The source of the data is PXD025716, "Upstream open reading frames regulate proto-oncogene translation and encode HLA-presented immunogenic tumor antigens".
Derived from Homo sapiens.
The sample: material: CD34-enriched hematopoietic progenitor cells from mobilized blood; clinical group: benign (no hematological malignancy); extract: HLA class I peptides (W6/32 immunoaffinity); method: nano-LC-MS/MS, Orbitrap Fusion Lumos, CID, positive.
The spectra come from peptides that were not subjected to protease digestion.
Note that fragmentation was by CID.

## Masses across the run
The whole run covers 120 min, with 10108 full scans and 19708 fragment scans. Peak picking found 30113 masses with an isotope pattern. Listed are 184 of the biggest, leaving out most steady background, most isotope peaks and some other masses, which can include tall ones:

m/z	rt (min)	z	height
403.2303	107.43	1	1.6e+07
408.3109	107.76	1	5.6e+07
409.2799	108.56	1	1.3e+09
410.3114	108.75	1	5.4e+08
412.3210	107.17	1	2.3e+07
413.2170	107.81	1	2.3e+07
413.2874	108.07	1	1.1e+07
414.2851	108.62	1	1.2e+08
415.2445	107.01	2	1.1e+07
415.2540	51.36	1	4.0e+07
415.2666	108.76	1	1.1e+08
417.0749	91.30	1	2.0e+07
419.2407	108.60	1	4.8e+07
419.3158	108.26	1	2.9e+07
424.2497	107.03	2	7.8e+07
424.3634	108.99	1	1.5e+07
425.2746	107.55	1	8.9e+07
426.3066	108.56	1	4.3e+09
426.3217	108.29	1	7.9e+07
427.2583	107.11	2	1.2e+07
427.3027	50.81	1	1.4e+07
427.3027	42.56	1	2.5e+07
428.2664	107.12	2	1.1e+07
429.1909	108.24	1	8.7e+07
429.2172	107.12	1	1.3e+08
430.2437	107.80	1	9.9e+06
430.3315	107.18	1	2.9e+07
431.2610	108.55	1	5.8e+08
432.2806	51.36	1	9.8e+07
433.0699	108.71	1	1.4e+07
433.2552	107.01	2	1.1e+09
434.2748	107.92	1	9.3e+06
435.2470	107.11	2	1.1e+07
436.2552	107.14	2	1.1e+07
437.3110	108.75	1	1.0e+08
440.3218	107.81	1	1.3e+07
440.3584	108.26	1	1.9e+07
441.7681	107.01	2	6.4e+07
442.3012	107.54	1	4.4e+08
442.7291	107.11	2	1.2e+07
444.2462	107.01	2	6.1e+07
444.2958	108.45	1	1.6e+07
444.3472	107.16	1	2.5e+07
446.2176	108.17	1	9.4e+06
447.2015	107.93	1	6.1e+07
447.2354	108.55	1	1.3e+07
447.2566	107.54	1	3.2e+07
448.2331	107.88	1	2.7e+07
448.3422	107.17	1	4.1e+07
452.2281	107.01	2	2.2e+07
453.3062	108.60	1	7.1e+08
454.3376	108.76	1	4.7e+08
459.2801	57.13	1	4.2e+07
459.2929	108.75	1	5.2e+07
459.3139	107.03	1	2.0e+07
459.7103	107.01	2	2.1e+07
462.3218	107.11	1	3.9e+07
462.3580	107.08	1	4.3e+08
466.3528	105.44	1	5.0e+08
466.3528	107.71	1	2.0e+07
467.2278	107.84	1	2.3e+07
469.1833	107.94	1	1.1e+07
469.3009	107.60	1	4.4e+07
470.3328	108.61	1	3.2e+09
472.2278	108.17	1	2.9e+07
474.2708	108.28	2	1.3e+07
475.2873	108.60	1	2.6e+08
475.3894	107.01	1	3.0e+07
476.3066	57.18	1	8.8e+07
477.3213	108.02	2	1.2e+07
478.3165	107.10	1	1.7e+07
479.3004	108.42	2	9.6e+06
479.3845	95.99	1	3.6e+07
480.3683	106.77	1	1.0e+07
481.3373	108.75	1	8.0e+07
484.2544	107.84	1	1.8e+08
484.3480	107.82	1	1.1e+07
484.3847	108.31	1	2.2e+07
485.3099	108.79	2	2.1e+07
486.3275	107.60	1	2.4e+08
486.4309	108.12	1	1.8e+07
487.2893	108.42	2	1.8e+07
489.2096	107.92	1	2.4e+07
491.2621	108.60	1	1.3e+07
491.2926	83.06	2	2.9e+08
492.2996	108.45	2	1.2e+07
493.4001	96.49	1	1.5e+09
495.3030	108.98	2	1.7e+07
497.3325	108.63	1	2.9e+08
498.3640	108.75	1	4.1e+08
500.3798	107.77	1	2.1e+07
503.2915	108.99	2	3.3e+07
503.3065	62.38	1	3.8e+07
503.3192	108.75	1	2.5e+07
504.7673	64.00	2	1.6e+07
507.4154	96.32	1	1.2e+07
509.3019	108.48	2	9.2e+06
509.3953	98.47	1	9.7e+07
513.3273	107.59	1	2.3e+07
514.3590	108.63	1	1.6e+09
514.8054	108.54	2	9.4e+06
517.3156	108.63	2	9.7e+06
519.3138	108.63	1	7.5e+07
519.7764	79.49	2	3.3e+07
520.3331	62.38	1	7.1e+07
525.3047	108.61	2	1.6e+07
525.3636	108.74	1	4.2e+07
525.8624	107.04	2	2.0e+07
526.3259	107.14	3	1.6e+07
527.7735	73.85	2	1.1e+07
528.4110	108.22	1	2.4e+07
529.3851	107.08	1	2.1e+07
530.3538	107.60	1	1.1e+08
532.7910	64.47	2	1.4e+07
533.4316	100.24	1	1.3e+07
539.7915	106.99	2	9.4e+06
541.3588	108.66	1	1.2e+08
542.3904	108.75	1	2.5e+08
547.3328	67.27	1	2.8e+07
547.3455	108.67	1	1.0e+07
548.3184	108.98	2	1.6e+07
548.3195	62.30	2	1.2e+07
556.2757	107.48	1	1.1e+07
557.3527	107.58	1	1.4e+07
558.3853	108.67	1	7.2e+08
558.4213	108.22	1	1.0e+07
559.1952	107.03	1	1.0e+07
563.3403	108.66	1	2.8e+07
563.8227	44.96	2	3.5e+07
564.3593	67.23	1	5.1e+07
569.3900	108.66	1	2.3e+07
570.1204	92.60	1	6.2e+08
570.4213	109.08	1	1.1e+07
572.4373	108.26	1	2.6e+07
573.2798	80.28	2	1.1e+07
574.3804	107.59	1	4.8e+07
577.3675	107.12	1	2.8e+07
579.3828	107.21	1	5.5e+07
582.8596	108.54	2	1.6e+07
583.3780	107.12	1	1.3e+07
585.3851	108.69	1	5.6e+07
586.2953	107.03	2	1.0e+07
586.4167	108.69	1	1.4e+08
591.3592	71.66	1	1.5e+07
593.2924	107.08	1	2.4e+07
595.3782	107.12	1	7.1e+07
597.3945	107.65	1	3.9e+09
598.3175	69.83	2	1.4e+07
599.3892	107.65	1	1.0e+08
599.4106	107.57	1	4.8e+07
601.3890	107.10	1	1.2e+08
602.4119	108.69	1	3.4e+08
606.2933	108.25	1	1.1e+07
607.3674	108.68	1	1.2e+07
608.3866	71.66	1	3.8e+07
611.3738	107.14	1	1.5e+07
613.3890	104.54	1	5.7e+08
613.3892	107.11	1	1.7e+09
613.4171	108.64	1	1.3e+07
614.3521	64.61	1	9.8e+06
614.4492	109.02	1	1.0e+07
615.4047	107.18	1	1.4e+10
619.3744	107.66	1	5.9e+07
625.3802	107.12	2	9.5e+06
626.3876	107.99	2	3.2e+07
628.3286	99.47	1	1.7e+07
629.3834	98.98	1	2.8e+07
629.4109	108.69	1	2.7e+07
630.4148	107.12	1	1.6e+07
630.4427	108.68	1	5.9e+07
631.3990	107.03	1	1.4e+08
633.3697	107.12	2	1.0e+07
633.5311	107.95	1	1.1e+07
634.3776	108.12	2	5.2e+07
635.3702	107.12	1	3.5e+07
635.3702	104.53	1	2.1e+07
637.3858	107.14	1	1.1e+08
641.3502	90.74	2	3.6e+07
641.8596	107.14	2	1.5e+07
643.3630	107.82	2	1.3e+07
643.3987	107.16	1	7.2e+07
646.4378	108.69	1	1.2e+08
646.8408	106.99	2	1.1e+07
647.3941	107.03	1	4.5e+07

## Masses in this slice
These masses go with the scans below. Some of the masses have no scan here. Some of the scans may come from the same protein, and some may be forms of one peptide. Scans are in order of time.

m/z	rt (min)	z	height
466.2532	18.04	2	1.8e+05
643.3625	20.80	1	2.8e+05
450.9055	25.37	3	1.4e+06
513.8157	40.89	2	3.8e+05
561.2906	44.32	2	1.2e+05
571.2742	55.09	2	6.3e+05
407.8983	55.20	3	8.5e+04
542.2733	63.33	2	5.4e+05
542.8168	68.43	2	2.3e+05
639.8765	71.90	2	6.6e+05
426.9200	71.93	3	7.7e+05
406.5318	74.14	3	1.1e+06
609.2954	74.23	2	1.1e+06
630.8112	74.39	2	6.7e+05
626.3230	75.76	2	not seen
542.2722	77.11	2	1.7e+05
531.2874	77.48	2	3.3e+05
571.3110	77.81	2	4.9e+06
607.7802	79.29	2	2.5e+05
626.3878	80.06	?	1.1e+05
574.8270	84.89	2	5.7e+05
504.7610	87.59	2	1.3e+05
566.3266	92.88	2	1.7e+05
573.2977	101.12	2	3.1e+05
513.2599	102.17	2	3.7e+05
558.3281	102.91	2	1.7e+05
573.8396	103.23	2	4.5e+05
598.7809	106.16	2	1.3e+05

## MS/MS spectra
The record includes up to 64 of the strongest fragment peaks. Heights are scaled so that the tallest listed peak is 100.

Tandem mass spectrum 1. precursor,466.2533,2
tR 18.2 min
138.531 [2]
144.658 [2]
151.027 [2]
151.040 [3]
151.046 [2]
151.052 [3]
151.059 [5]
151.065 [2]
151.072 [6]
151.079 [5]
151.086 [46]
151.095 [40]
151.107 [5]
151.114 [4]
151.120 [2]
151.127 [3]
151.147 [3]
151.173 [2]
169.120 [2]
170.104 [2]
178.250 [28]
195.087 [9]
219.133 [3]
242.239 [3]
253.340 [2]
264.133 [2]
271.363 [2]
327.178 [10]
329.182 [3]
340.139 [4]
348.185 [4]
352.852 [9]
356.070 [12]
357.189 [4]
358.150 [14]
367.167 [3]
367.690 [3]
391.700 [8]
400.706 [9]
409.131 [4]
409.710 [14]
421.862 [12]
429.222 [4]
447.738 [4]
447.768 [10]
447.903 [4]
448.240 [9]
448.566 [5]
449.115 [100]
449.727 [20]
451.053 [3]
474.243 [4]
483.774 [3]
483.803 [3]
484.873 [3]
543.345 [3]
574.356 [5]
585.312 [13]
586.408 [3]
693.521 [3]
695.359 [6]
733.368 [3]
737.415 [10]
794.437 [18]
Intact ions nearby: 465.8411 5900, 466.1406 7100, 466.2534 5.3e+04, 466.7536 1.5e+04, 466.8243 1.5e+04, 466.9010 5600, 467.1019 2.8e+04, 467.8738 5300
First choice: HGYVKQSL - 95%
Fragment matches: 219.13 (y2); 574.36 (y5); 737.42 (y6); 794.44 (y7); 195.09 (b2); 358.15 (b3); 585.31 (b5); 357.19 (b6^2); 400.71 (b7^2); 329.18 (y3-H2O); 340.14 (b3-H2O); 695.36 (b6-H2O); 348.19 (b6-H2O^2); 391.70 (b7-H2O^2)

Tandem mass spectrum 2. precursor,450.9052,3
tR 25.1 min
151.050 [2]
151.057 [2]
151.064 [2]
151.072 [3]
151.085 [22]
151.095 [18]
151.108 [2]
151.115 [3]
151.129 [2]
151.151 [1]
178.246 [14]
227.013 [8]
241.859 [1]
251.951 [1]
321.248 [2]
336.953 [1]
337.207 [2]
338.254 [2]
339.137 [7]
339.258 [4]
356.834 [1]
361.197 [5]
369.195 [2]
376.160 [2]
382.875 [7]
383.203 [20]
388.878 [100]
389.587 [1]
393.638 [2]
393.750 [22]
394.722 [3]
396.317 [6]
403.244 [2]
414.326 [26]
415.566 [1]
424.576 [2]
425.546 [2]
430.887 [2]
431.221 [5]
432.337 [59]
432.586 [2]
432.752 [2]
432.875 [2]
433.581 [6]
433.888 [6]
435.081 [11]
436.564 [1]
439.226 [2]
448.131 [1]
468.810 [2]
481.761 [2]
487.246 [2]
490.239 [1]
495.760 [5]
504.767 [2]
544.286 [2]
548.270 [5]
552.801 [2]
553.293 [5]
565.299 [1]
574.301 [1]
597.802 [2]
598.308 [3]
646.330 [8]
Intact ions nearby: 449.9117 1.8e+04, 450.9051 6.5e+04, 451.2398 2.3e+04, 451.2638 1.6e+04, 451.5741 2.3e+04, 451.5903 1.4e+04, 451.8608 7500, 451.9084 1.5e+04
First choice: RVFTNSRERW - 90%
Fragment matches: 361.20 (y2); 490.24 (y3); 548.27 (y8^2); 597.80 (y9^2); 403.24 (b3); 495.76 (b8^2); 487.25 (b8-NH3^2); 565.30 (b9-NH3^2); 598.31 (y9^2+i)

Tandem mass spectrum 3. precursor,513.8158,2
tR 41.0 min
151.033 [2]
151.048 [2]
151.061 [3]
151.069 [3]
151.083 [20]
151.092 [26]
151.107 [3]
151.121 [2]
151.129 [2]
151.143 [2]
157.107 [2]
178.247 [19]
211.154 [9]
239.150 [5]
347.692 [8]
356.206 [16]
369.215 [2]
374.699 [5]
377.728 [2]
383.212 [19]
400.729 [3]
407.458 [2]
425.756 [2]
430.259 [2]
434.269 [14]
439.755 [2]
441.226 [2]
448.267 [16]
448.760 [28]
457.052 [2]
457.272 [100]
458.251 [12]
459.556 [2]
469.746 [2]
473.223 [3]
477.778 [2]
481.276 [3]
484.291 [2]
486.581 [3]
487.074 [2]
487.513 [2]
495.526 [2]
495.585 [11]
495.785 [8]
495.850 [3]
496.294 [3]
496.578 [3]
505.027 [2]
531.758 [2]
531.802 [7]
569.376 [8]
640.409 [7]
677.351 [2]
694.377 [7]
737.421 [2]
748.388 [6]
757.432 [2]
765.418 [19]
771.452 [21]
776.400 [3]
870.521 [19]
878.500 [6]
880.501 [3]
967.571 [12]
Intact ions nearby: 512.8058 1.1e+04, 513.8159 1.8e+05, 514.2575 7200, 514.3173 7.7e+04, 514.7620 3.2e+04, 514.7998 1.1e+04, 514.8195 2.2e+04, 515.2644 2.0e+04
First choice: RVMAPRALL - 99%
Fragment matches: 569.38 (y5); 640.41 (y6); 771.45 (y7); 870.52 (y8); 458.25 (b4); 356.21 (b6^2); 448.27 (b8^2); 239.15 (b2-NH3); 441.23 (b4-NH3); 694.38 (b6-NH3); 347.69 (b6-NH3^2); 765.42 (b7-NH3); 383.21 (b7-NH3^2); 878.50 (b8-NH3); 439.76 (b8-NH3^2); 430.26 (a4)

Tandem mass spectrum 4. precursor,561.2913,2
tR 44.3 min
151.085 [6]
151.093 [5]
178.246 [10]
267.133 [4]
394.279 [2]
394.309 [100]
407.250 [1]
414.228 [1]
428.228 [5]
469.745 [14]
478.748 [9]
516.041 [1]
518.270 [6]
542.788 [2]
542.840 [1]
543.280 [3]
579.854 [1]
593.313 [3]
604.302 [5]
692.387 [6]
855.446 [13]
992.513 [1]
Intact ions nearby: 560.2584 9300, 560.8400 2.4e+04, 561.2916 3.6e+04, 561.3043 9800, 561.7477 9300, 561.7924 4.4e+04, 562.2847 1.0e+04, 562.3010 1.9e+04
First choice: RLHADVYTF - 99%
Fragment matches: 267.13 (y2); 407.25 (b3); 593.31 (b5); 692.39 (b6); 855.45 (b7); 428.23 (b7^2); 478.75 (b8^2); 469.75 (b8-H2O^2)

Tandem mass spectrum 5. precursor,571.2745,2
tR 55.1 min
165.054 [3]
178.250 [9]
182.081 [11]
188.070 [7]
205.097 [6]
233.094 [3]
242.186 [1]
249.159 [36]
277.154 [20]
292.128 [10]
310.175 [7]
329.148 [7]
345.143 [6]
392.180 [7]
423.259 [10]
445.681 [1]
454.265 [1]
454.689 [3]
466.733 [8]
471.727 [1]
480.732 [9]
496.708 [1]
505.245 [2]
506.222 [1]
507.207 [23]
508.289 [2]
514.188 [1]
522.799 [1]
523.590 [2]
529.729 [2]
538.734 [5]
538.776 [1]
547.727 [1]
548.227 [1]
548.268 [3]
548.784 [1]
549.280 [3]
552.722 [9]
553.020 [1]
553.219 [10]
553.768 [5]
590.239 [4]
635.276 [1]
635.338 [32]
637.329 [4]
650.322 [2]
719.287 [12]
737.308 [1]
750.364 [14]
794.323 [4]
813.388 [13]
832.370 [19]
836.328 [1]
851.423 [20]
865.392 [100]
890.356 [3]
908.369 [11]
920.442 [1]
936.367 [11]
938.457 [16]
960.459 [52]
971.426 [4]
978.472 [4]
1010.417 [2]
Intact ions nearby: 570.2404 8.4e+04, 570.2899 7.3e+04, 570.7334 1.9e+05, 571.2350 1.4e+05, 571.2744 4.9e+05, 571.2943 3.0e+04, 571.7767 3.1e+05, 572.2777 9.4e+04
First choice: YLDDPDLKY - 99%
Fragment matches: 182.08 (y1); 310.18 (y2); 423.26 (y3); 635.34 (y5); 750.36 (y6); 865.39 (y7); 978.47 (y8); 277.15 (b2); 392.18 (b3); 507.21 (b4); 719.29 (b6); 832.37 (b7); 960.46 (b8); 480.73 (b8^2); 471.73 (b8-H2O^2); 249.16 (a2); 242.19 (int(LK)); 454.27 (int(PDLK))
Another precursor seems to contribute: MTNGFHM(ox)TW, charge 2, m/z 570.73; its peaks: 205.10 (y1); 233.09 (b2); 590.24 (y4); 737.31 (y5); 794.32 (y6); 908.37 (y7); 936.37 (b8)

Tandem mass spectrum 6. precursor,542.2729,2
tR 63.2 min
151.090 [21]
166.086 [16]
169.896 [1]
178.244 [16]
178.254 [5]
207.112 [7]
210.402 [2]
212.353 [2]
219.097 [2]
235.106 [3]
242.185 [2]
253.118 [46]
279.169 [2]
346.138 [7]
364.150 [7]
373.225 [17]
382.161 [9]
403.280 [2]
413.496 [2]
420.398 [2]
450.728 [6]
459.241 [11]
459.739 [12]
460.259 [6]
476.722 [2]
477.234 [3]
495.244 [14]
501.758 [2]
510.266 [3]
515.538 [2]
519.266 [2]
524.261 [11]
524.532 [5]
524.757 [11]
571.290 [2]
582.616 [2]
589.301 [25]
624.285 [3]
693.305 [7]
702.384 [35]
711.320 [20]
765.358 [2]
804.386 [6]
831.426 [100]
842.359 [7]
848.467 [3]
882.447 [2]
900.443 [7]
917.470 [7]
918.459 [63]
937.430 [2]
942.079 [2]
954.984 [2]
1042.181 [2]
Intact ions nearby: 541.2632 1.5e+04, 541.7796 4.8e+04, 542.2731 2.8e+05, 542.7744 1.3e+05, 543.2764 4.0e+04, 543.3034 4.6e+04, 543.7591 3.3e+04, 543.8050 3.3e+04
First choice: KLMSELESF - 99%
Fragment matches: 166.09 (y1); 253.12 (y2); 382.16 (y3); 495.24 (y4); 624.29 (y5); 711.32 (y6); 842.36 (y7); 242.19 (b2); 373.23 (b3); 460.26 (b4); 589.30 (b5); 702.38 (b6); 831.43 (b7); 918.46 (b8); 235.11 (y2-H2O); 364.15 (y3-H2O); 477.23 (y4-H2O); 693.31 (y6-H2O); 937.43 (y8-H2O); 571.29 (b5-H2O); 900.44 (b8-H2O); 450.73 (b8-H2O^2)

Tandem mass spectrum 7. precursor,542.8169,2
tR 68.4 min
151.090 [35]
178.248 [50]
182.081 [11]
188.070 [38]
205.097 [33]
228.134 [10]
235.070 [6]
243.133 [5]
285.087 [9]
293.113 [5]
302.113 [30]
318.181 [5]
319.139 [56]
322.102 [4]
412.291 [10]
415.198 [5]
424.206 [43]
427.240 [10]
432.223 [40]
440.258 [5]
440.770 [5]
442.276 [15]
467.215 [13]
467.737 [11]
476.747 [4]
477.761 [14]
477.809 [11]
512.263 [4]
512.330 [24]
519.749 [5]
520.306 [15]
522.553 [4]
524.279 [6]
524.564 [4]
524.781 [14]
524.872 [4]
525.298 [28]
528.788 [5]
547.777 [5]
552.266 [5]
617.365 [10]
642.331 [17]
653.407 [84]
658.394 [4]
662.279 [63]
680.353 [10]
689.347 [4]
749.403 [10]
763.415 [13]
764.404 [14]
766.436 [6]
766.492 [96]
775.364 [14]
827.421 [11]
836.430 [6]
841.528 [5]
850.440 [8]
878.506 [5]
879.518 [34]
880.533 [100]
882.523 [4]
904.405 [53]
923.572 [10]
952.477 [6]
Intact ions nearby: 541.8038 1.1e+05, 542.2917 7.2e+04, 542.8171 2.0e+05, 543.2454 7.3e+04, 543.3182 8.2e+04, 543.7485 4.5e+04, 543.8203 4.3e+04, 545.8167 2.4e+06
First choice: RAAQIILNW - 98%
Fragment matches: 205.10 (y1); 319.14 (y2); 432.22 (y3); 658.39 (y5); 427.24 (b4); 653.41 (b6); 766.49 (b7); 880.53 (b8); 440.77 (b8^2); 302.11 (y2-NH3); 415.20 (y3-NH3)
Another precursor seems to contribute: KVFELM(ox)TSL, charge 2, m/z 542.29; its peaks: 467.22 (y4); 617.37 (b5); 764.40 (b6); 952.48 (b8)

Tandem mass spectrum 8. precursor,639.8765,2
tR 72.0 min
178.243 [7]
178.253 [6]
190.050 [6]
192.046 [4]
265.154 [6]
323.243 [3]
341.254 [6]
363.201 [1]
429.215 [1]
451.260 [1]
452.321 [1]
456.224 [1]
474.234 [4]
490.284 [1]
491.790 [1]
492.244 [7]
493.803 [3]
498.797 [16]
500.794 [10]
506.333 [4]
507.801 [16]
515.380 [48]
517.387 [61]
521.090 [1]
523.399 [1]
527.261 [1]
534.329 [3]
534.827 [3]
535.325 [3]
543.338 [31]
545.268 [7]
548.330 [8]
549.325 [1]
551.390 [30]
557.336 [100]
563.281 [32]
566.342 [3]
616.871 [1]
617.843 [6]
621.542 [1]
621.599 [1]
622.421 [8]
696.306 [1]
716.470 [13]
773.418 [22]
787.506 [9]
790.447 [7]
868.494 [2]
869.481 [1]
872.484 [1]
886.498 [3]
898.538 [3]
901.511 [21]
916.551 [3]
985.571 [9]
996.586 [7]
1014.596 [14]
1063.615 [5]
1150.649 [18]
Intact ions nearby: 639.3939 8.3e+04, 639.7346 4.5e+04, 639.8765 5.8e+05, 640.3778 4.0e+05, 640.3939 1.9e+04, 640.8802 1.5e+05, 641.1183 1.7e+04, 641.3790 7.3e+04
First choice: KSFEAPIKLVF - 99%
Fragment matches: 265.15 (y2); 506.33 (y4); 716.47 (y6); 787.51 (y7); 916.55 (y8); 1063.62 (y9); 1150.65 (y10); 363.20 (b3); 492.24 (b4); 563.28 (b5); 773.42 (b7); 901.51 (b8); 451.26 (b8^2); 1014.60 (b9); 507.80 (b9^2); 557.34 (b10^2); 898.54 (y8-H2O); 474.23 (b4-H2O); 545.27 (b5-H2O); 996.59 (b9-H2O); 498.80 (b9-H2O^2); 548.33 (b10-H2O^2); 341.25 (int(KLV)); 452.32 (int(PIKL)); 551.39 (int(PIKLV))

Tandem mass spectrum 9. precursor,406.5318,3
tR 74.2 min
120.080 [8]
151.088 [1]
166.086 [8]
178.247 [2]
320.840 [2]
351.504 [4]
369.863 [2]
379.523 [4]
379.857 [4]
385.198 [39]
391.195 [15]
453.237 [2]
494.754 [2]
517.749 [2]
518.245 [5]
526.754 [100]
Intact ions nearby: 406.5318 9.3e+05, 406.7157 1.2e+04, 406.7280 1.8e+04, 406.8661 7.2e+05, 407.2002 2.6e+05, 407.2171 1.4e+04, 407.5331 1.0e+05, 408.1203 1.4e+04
First choice: KTFPFHFM(ox)F - 90%
Fragment matches: 166.09 (y1); 453.24 (b7^2); 526.75 (b8^2); 517.75 (b8-H2O^2); 518.25 (b8-NH3^2); 385.20 (p-CH4SO^3); 120.08 (imm F)

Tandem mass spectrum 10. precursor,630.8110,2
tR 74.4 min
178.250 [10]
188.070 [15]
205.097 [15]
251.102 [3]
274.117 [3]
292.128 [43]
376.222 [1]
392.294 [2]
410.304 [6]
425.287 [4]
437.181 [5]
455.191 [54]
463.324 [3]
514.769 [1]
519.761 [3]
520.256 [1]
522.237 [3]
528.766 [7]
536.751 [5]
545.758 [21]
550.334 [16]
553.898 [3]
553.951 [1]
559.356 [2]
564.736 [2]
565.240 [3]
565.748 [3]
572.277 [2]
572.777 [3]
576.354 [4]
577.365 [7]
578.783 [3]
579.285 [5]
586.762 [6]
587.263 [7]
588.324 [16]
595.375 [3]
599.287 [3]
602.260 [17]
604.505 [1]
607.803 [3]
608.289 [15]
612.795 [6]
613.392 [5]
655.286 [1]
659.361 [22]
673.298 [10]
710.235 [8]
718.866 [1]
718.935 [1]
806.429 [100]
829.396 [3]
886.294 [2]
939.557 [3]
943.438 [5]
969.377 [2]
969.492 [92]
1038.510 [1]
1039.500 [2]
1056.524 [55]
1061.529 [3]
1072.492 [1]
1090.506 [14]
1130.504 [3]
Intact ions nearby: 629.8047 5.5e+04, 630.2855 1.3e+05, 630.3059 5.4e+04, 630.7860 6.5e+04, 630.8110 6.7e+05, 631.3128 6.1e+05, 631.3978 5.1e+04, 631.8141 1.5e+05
First choice: AVFNRAFYSW - 99%
Fragment matches: 205.10 (y1); 292.13 (y2); 455.19 (y3); 602.26 (y4); 673.30 (y5); 829.40 (y6); 943.44 (y7); 1090.51 (y8); 545.76 (y8^2); 588.32 (b5); 659.36 (b6); 806.43 (b7); 969.49 (b8); 1056.52 (b9); 528.77 (b9^2); 274.12 (y2-H2O); 437.18 (y3-H2O); 655.29 (y5-H2O); 1072.49 (y8-H2O); 536.75 (y8-H2O^2); 1038.51 (b9-H2O); 1039.50 (b9-NH3); 519.76 (b9-H2O^2); 520.26 (b9-NH3^2); 251.10 (int(YS))

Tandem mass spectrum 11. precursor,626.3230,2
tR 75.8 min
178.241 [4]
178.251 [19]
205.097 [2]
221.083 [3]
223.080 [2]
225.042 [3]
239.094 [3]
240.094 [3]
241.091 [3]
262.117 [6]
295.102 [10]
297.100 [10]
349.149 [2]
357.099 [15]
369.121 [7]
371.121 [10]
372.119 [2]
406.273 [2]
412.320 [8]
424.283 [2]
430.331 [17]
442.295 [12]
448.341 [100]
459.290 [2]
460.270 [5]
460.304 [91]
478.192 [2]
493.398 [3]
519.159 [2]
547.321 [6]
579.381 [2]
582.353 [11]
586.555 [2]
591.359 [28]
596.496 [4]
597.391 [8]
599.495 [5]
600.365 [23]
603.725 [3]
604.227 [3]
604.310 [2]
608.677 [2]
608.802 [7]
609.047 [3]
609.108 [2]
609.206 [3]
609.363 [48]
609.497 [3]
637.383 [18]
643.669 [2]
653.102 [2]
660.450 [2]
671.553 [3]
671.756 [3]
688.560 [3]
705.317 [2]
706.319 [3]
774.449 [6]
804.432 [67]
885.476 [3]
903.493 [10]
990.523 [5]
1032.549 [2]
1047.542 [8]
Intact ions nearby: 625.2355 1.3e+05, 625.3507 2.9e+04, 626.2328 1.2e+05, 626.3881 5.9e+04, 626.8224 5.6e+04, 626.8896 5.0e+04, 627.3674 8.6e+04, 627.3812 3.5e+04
First choice: KTLGFNLESGW - 90%
Fragment matches: 205.10 (y1); 262.12 (y2); 349.15 (y3); 478.19 (y4); 705.32 (y6); 547.32 (b5); 774.45 (b7); 903.49 (b8); 990.52 (b9); 1047.54 (b10); 885.48 (b8-H2O)

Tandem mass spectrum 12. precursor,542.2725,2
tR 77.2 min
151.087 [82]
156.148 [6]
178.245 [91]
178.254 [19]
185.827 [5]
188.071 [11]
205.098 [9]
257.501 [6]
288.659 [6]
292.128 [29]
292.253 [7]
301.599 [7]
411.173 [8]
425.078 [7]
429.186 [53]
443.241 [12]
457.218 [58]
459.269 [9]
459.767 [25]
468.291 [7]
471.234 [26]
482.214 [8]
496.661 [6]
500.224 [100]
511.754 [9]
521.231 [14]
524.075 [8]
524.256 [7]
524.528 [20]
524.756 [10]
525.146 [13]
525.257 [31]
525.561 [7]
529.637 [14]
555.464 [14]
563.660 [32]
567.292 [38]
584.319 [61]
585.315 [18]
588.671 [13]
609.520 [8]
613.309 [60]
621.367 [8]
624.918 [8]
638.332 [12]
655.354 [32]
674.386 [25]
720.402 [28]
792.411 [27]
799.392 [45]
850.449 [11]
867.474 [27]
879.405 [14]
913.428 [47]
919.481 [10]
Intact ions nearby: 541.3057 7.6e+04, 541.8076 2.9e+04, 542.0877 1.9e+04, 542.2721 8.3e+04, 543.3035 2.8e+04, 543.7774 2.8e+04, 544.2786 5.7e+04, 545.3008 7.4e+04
First choice: GLNWLAHSW - 99%
Fragment matches: 205.10 (y1); 292.13 (y2); 429.19 (y3); 500.22 (y4); 613.31 (y5); 799.39 (y6); 913.43 (y7); 457.22 (y7^2); 471.23 (b4); 584.32 (b5); 655.35 (b6); 792.41 (b7); 411.17 (y3-H2O); 482.21 (y4-H2O); 567.29 (b5-NH3); 638.33 (b6-NH3); 443.24 (a4)

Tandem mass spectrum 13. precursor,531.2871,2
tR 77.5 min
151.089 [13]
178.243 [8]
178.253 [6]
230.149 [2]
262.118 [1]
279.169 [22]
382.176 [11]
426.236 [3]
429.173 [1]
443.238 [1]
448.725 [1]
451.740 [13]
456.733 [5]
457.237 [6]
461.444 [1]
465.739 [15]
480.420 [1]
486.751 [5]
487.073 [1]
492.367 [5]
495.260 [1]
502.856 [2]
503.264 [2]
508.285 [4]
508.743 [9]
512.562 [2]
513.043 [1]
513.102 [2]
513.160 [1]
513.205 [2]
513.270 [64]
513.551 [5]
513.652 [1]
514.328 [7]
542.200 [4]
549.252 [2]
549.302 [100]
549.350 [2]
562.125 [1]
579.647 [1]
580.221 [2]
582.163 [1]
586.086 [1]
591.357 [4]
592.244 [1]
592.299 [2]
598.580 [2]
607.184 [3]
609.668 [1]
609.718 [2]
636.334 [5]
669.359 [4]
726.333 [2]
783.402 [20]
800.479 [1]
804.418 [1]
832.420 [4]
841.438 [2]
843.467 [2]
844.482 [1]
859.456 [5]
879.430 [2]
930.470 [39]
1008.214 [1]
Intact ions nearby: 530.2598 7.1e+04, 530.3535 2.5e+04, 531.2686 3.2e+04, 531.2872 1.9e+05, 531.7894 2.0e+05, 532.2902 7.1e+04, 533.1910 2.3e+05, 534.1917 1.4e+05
First choice: KTYGVSFFL - 99%
Fragment matches: 279.17 (y2); 426.24 (y3); 513.27 (y4); 669.36 (y6); 832.42 (y7); 230.15 (b2); 549.30 (b5); 636.33 (b6); 783.40 (b7); 930.47 (b8); 465.74 (b8^2); 495.26 (y4-H2O); 456.73 (b8-H2O^2); 382.18 (int(SFF))

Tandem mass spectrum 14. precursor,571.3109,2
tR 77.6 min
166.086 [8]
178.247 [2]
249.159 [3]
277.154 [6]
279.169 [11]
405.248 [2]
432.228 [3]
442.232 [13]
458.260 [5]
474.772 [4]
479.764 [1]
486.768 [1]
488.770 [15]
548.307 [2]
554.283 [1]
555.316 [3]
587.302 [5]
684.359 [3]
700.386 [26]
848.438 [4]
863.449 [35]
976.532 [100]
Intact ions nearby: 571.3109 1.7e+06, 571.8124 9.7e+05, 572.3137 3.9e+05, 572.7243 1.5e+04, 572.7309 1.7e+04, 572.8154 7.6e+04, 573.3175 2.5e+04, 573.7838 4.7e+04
First choice: KSLEEIYLF - 99%
Fragment matches: 166.09 (y1); 279.17 (y2); 442.23 (y3); 555.32 (y4); 684.36 (y5); 458.26 (b4); 587.30 (b5); 700.39 (b6); 863.45 (b7); 432.23 (b7^2); 976.53 (b8); 488.77 (b8^2); 479.76 (b8-H2O^2); 249.16 (int(IY-CO)); 277.15 (int(IY))

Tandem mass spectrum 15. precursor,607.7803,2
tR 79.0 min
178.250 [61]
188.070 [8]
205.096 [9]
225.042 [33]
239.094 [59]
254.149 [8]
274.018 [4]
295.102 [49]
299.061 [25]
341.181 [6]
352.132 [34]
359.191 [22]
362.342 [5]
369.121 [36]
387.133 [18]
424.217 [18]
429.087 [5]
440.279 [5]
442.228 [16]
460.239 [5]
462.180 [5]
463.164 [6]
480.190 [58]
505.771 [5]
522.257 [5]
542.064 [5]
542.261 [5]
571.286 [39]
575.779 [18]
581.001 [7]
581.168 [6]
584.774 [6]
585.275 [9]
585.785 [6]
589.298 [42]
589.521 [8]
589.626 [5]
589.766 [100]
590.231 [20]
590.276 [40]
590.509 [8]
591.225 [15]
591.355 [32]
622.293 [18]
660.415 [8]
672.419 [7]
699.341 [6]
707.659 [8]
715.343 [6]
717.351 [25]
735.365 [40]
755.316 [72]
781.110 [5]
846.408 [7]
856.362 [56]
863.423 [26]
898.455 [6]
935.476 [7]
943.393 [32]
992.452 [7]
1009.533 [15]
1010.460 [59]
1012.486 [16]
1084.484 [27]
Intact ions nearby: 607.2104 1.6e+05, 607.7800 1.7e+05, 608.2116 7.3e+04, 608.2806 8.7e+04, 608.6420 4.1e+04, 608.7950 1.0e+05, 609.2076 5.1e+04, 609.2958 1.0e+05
First choice: ASLSTFQQM(ox)W - 99%
Fragment matches: 205.10 (y1); 352.13 (y2); 480.19 (y3); 755.32 (y5); 856.36 (y6); 943.39 (y7); 359.19 (b4); 460.24 (b5); 735.37 (b7); 863.42 (b8); 1010.46 (b9); 462.18 (y3-H2O); 463.16 (y3-NH3); 591.23 (y4-NH3); 254.15 (b3-H2O); 341.18 (b4-H2O); 442.23 (b5-H2O); 589.30 (b6-H2O); 717.35 (b7-H2O); 992.45 (b9-H2O); 575.78 (p-CH4SO^2)

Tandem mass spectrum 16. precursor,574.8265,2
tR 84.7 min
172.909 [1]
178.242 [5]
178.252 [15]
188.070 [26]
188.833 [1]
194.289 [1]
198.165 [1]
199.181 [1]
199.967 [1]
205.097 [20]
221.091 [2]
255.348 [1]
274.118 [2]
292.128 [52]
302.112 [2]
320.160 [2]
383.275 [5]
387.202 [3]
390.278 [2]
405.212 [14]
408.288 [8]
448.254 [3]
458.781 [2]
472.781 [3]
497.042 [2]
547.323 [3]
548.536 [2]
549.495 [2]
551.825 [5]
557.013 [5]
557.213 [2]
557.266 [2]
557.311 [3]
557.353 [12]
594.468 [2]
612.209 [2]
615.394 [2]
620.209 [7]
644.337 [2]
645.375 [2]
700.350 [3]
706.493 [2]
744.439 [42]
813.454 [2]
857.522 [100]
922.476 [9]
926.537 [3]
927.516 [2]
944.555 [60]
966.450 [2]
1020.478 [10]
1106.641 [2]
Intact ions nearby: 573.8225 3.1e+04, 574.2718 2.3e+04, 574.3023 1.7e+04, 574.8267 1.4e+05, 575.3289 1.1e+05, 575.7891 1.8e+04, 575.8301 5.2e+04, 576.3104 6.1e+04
First choice: IIRDFVLSW - 99%
Fragment matches: 205.10 (y1); 292.13 (y2); 405.21 (y3); 922.48 (y7); 383.28 (b3); 645.38 (b5); 744.44 (b6); 857.52 (b7); 944.56 (b8); 472.78 (b8^2); 274.12 (y2-H2O); 387.20 (y3-H2O); 926.54 (b8-H2O); 199.18 (a2)

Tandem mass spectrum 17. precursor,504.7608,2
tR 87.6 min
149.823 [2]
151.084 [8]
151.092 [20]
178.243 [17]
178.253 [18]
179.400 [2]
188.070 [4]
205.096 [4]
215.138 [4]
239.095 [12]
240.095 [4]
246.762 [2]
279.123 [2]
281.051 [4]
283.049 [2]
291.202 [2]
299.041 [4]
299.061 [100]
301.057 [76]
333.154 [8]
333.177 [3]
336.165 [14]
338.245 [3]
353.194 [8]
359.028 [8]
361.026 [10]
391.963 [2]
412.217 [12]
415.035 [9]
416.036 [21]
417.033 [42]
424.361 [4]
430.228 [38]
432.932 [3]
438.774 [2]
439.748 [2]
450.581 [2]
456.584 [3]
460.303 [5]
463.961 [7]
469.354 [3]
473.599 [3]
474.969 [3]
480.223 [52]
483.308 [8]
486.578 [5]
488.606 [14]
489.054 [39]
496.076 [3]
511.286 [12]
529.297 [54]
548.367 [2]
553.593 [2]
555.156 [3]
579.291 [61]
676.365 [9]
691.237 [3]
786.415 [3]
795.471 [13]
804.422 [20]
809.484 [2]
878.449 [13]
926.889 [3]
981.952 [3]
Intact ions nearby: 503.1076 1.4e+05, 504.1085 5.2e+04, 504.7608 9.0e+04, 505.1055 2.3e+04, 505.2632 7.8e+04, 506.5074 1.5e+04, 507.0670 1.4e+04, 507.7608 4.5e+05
First choice: TASGIVFQW - 99%
Fragment matches: 205.10 (y1); 333.15 (y2); 480.22 (y3); 579.29 (y4); 430.23 (b5); 529.30 (b6); 676.37 (b7); 804.42 (b8); 412.22 (b5-H2O); 511.29 (b6-H2O); 786.42 (b8-H2O)

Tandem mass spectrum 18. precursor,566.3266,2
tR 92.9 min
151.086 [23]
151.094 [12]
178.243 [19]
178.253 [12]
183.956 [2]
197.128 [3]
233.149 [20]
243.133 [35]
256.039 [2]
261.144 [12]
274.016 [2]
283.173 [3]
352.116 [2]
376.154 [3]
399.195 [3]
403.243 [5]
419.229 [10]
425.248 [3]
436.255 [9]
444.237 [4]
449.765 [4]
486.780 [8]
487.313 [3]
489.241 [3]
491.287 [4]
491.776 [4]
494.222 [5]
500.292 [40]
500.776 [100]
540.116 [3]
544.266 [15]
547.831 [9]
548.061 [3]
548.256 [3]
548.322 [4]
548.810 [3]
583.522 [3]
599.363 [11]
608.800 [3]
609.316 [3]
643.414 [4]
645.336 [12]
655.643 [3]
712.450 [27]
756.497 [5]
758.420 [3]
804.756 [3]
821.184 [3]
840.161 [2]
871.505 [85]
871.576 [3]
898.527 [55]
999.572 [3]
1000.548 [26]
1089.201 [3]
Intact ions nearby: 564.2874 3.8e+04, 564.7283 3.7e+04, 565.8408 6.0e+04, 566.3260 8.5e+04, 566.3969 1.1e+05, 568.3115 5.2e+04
First choice: DLM(ox)IRLLEL - 99%
Fragment matches: 261.14 (y2); 487.31 (y4); 643.41 (y5); 756.50 (y6); 376.15 (b3); 489.24 (b4); 645.34 (b5); 758.42 (b6); 871.51 (b7); 436.26 (b7^2); 1000.55 (b8); 500.78 (b8^2); 243.13 (y2-H2O); 500.29 (y8-NH3^2); 491.78 (b8-H2O^2)
Another precursor seems to contribute: RVFPVLWTL, charge 2, m/z 565.84; its peaks: 233.15 (y2); 403.24 (b3); 419.23 (y3); 599.36 (b5); 712.45 (b6); 898.53 (b7); 999.57 (b8)

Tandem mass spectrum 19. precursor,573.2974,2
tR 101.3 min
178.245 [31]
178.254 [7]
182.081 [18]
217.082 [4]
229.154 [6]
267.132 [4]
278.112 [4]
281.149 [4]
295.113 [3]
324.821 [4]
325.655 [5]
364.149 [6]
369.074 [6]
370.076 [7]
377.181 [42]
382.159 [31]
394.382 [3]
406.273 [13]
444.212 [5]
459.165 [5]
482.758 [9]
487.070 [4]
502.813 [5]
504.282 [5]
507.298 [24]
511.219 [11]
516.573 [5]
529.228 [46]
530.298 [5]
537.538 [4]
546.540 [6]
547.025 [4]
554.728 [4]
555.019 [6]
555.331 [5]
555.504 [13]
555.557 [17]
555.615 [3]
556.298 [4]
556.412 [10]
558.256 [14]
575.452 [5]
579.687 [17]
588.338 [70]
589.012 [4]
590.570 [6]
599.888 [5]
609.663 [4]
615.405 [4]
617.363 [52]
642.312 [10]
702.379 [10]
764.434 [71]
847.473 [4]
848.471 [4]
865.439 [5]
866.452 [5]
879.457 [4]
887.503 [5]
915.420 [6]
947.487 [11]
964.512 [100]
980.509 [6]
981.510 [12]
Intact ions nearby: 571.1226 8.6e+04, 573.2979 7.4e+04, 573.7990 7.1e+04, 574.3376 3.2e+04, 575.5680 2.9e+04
First choice: LVYQIFDTF - 99%
Fragment matches: 267.13 (y2); 382.16 (y3); 529.23 (y4); 642.31 (y5); 504.28 (b4); 617.36 (b5); 764.43 (b6); 879.46 (b7); 980.51 (b8); 364.15 (y3-H2O); 511.22 (y4-H2O); 915.42 (y7-H2O)
Another precursor seems to contribute: FLDLVNYVY, charge 2, m/z 573.30; its peaks: 182.08 (y1); 281.15 (y2); 444.21 (y3); 558.26 (y4); 588.34 (b5); 702.38 (b6); 865.44 (b7); 964.51 (b8)

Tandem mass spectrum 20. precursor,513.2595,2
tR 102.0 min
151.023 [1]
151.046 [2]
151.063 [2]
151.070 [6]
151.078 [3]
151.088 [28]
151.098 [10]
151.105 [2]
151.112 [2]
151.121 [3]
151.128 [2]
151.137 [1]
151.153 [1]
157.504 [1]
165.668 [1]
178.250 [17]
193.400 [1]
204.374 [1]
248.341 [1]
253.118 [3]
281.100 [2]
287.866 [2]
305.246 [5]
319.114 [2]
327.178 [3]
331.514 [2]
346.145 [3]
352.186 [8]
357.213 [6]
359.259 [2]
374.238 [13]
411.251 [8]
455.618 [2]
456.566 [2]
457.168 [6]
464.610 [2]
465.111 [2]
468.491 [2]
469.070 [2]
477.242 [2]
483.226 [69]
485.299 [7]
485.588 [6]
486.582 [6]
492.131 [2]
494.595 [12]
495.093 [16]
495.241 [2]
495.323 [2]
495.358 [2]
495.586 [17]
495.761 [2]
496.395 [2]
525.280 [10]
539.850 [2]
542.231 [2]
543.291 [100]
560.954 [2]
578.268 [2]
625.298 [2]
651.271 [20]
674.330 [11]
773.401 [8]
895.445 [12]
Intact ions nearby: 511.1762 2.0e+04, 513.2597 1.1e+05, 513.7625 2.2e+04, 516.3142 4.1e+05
First choice: ATIAWMVSF - 99%
Fragment matches: 253.12 (y2); 352.19 (y3); 483.23 (y4); 357.21 (b4); 543.29 (b5); 674.33 (b6); 773.40 (b7); 525.28 (b5-H2O)

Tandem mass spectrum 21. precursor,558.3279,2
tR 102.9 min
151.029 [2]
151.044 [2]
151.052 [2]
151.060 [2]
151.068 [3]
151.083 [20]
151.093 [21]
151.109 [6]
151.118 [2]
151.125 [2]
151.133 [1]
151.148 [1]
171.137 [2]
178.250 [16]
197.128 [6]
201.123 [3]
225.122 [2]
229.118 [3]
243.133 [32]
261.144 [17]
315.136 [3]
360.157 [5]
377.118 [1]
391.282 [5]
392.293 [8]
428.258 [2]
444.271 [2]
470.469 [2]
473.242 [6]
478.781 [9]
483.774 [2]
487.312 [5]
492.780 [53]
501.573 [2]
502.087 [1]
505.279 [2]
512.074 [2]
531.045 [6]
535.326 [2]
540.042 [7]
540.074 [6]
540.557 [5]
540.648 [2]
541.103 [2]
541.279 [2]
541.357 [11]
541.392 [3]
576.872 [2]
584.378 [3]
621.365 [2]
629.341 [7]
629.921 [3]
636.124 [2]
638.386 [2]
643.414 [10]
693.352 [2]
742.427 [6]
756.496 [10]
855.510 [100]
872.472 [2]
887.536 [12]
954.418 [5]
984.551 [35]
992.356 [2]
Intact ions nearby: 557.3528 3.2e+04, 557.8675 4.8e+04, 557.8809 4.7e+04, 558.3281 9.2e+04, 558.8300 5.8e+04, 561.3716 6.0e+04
Against scan 18, this peptide measures about 16.00 Da lighter. The peaks in common include scan 18's y2, y4, y5 and y6. Moved by the same mass: that scan's b3 to 360.16, b4 to 473.24, b5 to 629.34, b6 to 742.43, b7 to 855.51.
First choice: DLMIRLLEL - 99%
Fragment matches: 261.14 (y2); 487.31 (y4); 643.41 (y5); 756.50 (y6); 887.54 (y7); 444.27 (y7^2); 229.12 (b2); 360.16 (b3); 473.24 (b4); 629.34 (b5); 742.43 (b6); 855.51 (b7); 428.26 (b7^2); 984.55 (b8); 492.78 (b8^2); 243.13 (y2-H2O); 483.77 (b8-H2O^2); 201.12 (a2)

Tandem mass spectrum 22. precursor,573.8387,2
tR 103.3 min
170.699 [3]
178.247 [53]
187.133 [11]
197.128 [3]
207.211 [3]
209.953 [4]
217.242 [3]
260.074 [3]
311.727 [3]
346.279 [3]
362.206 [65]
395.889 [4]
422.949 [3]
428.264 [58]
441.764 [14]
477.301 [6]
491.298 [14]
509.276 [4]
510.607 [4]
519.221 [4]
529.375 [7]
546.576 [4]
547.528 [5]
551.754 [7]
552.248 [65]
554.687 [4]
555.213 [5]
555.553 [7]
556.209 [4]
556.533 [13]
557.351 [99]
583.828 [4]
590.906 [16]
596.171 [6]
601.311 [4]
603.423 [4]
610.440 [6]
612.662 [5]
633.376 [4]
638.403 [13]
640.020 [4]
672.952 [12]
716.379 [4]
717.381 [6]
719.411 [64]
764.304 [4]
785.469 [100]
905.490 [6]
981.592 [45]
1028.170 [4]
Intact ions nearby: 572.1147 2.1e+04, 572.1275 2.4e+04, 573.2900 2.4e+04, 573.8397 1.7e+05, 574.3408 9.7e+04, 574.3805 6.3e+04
First choice: KIWPLFPVF - 99%
Fragment matches: 362.21 (y3); 509.28 (y4); 719.41 (y6); 905.49 (y7); 428.26 (b3); 638.40 (b5); 785.47 (b6); 441.76 (b7^2); 981.59 (b8); 491.30 (b8^2); 197.13 (int(PV))

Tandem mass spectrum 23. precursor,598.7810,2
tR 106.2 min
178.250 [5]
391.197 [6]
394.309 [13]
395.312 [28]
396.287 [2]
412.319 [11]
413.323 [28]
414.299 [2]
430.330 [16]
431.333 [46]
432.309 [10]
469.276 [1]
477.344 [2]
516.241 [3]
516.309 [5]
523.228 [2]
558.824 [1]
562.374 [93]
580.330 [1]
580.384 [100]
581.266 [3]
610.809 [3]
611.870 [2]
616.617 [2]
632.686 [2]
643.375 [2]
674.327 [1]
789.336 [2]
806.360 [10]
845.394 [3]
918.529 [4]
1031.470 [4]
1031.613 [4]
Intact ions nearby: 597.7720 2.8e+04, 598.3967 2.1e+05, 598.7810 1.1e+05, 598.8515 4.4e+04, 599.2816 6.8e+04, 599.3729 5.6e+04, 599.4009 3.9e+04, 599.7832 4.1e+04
First choice: QVYPWGNWF - 90%
Fragment matches: 523.23 (y4); 806.36 (y6); 391.20 (b3); 674.33 (b5); 845.39 (b7); 1031.47 (b8); 789.34 (y6-NH3)

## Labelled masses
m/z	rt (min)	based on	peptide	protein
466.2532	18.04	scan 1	HGYVKQSL	LANCL1
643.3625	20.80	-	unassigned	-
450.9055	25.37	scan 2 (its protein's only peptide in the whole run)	RVFTNSRERW	LYL1 (rests on one peptide)
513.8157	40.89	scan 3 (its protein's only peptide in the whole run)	RVMAPRALL	HLA-C (rests on one peptide)
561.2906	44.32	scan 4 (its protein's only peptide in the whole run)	RLHADVYTF	PTCD3 (rests on one peptide)
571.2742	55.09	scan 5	YLDDPDLKY	DNMT1
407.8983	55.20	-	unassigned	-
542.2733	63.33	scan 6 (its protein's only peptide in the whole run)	KLMSELESF	CDCA7 (rests on one peptide)
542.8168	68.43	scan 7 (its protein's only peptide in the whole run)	RAAQIILNW	IRAK2 (rests on one peptide)
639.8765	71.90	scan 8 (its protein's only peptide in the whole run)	KSFEAPIKLVF	HM13 (rests on one peptide)
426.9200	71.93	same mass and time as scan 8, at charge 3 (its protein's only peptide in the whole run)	KSFEAPIKLVF	HM13 (rests on one peptide)
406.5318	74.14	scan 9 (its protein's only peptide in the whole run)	KTFPFHFM(ox)F	GUCY1A1 (rests on one peptide)
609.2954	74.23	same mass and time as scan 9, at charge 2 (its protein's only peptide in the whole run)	KTFPFHFM(ox)F	GUCY1A1 (rests on one peptide)
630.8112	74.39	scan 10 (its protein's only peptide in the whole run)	AVFNRAFYSW	MBTPS2 (rests on one peptide)
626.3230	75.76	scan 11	KTLGFNLESGW	HLTF
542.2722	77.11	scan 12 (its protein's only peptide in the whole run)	GLNWLAHSW	CHD1 (or a close relative) (rests on one peptide)
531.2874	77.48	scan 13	KTYGVSFFL	TLN1
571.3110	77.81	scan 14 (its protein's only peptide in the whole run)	KSLEEIYLF	RPS2 (rests on one peptide)
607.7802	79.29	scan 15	ASLSTFQQM(ox)W	ACTA1 (or a close relative)
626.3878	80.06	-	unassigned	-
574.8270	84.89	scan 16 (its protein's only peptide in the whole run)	IIRDFVLSW	SNX19 (rests on one peptide)
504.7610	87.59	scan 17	TASGIVFQW	SERGEF
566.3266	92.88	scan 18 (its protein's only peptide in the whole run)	DLM(ox)IRLLEL	WAPL (rests on one peptide)
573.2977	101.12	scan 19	LVYQIFDTF	DNMT1
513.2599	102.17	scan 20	ATIAWMVSF	GLIPR1
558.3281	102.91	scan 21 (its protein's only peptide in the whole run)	DLMIRLLEL	WAPL (rests on one peptide)
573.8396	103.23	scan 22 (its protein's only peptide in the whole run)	KIWPLFPVF	DCUN1D4 (rests on one peptide)
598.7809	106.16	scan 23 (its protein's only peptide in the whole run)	QVYPWGNWF	SUMF2 (rests on one peptide)

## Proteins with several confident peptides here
- Scans 5 and 19: 2 peptides of DNA (cytosine-5)-methyltransferase 1 (DNMT1, P26358). These scans cover residues 359-367 and 623-631 of its 1616 residues.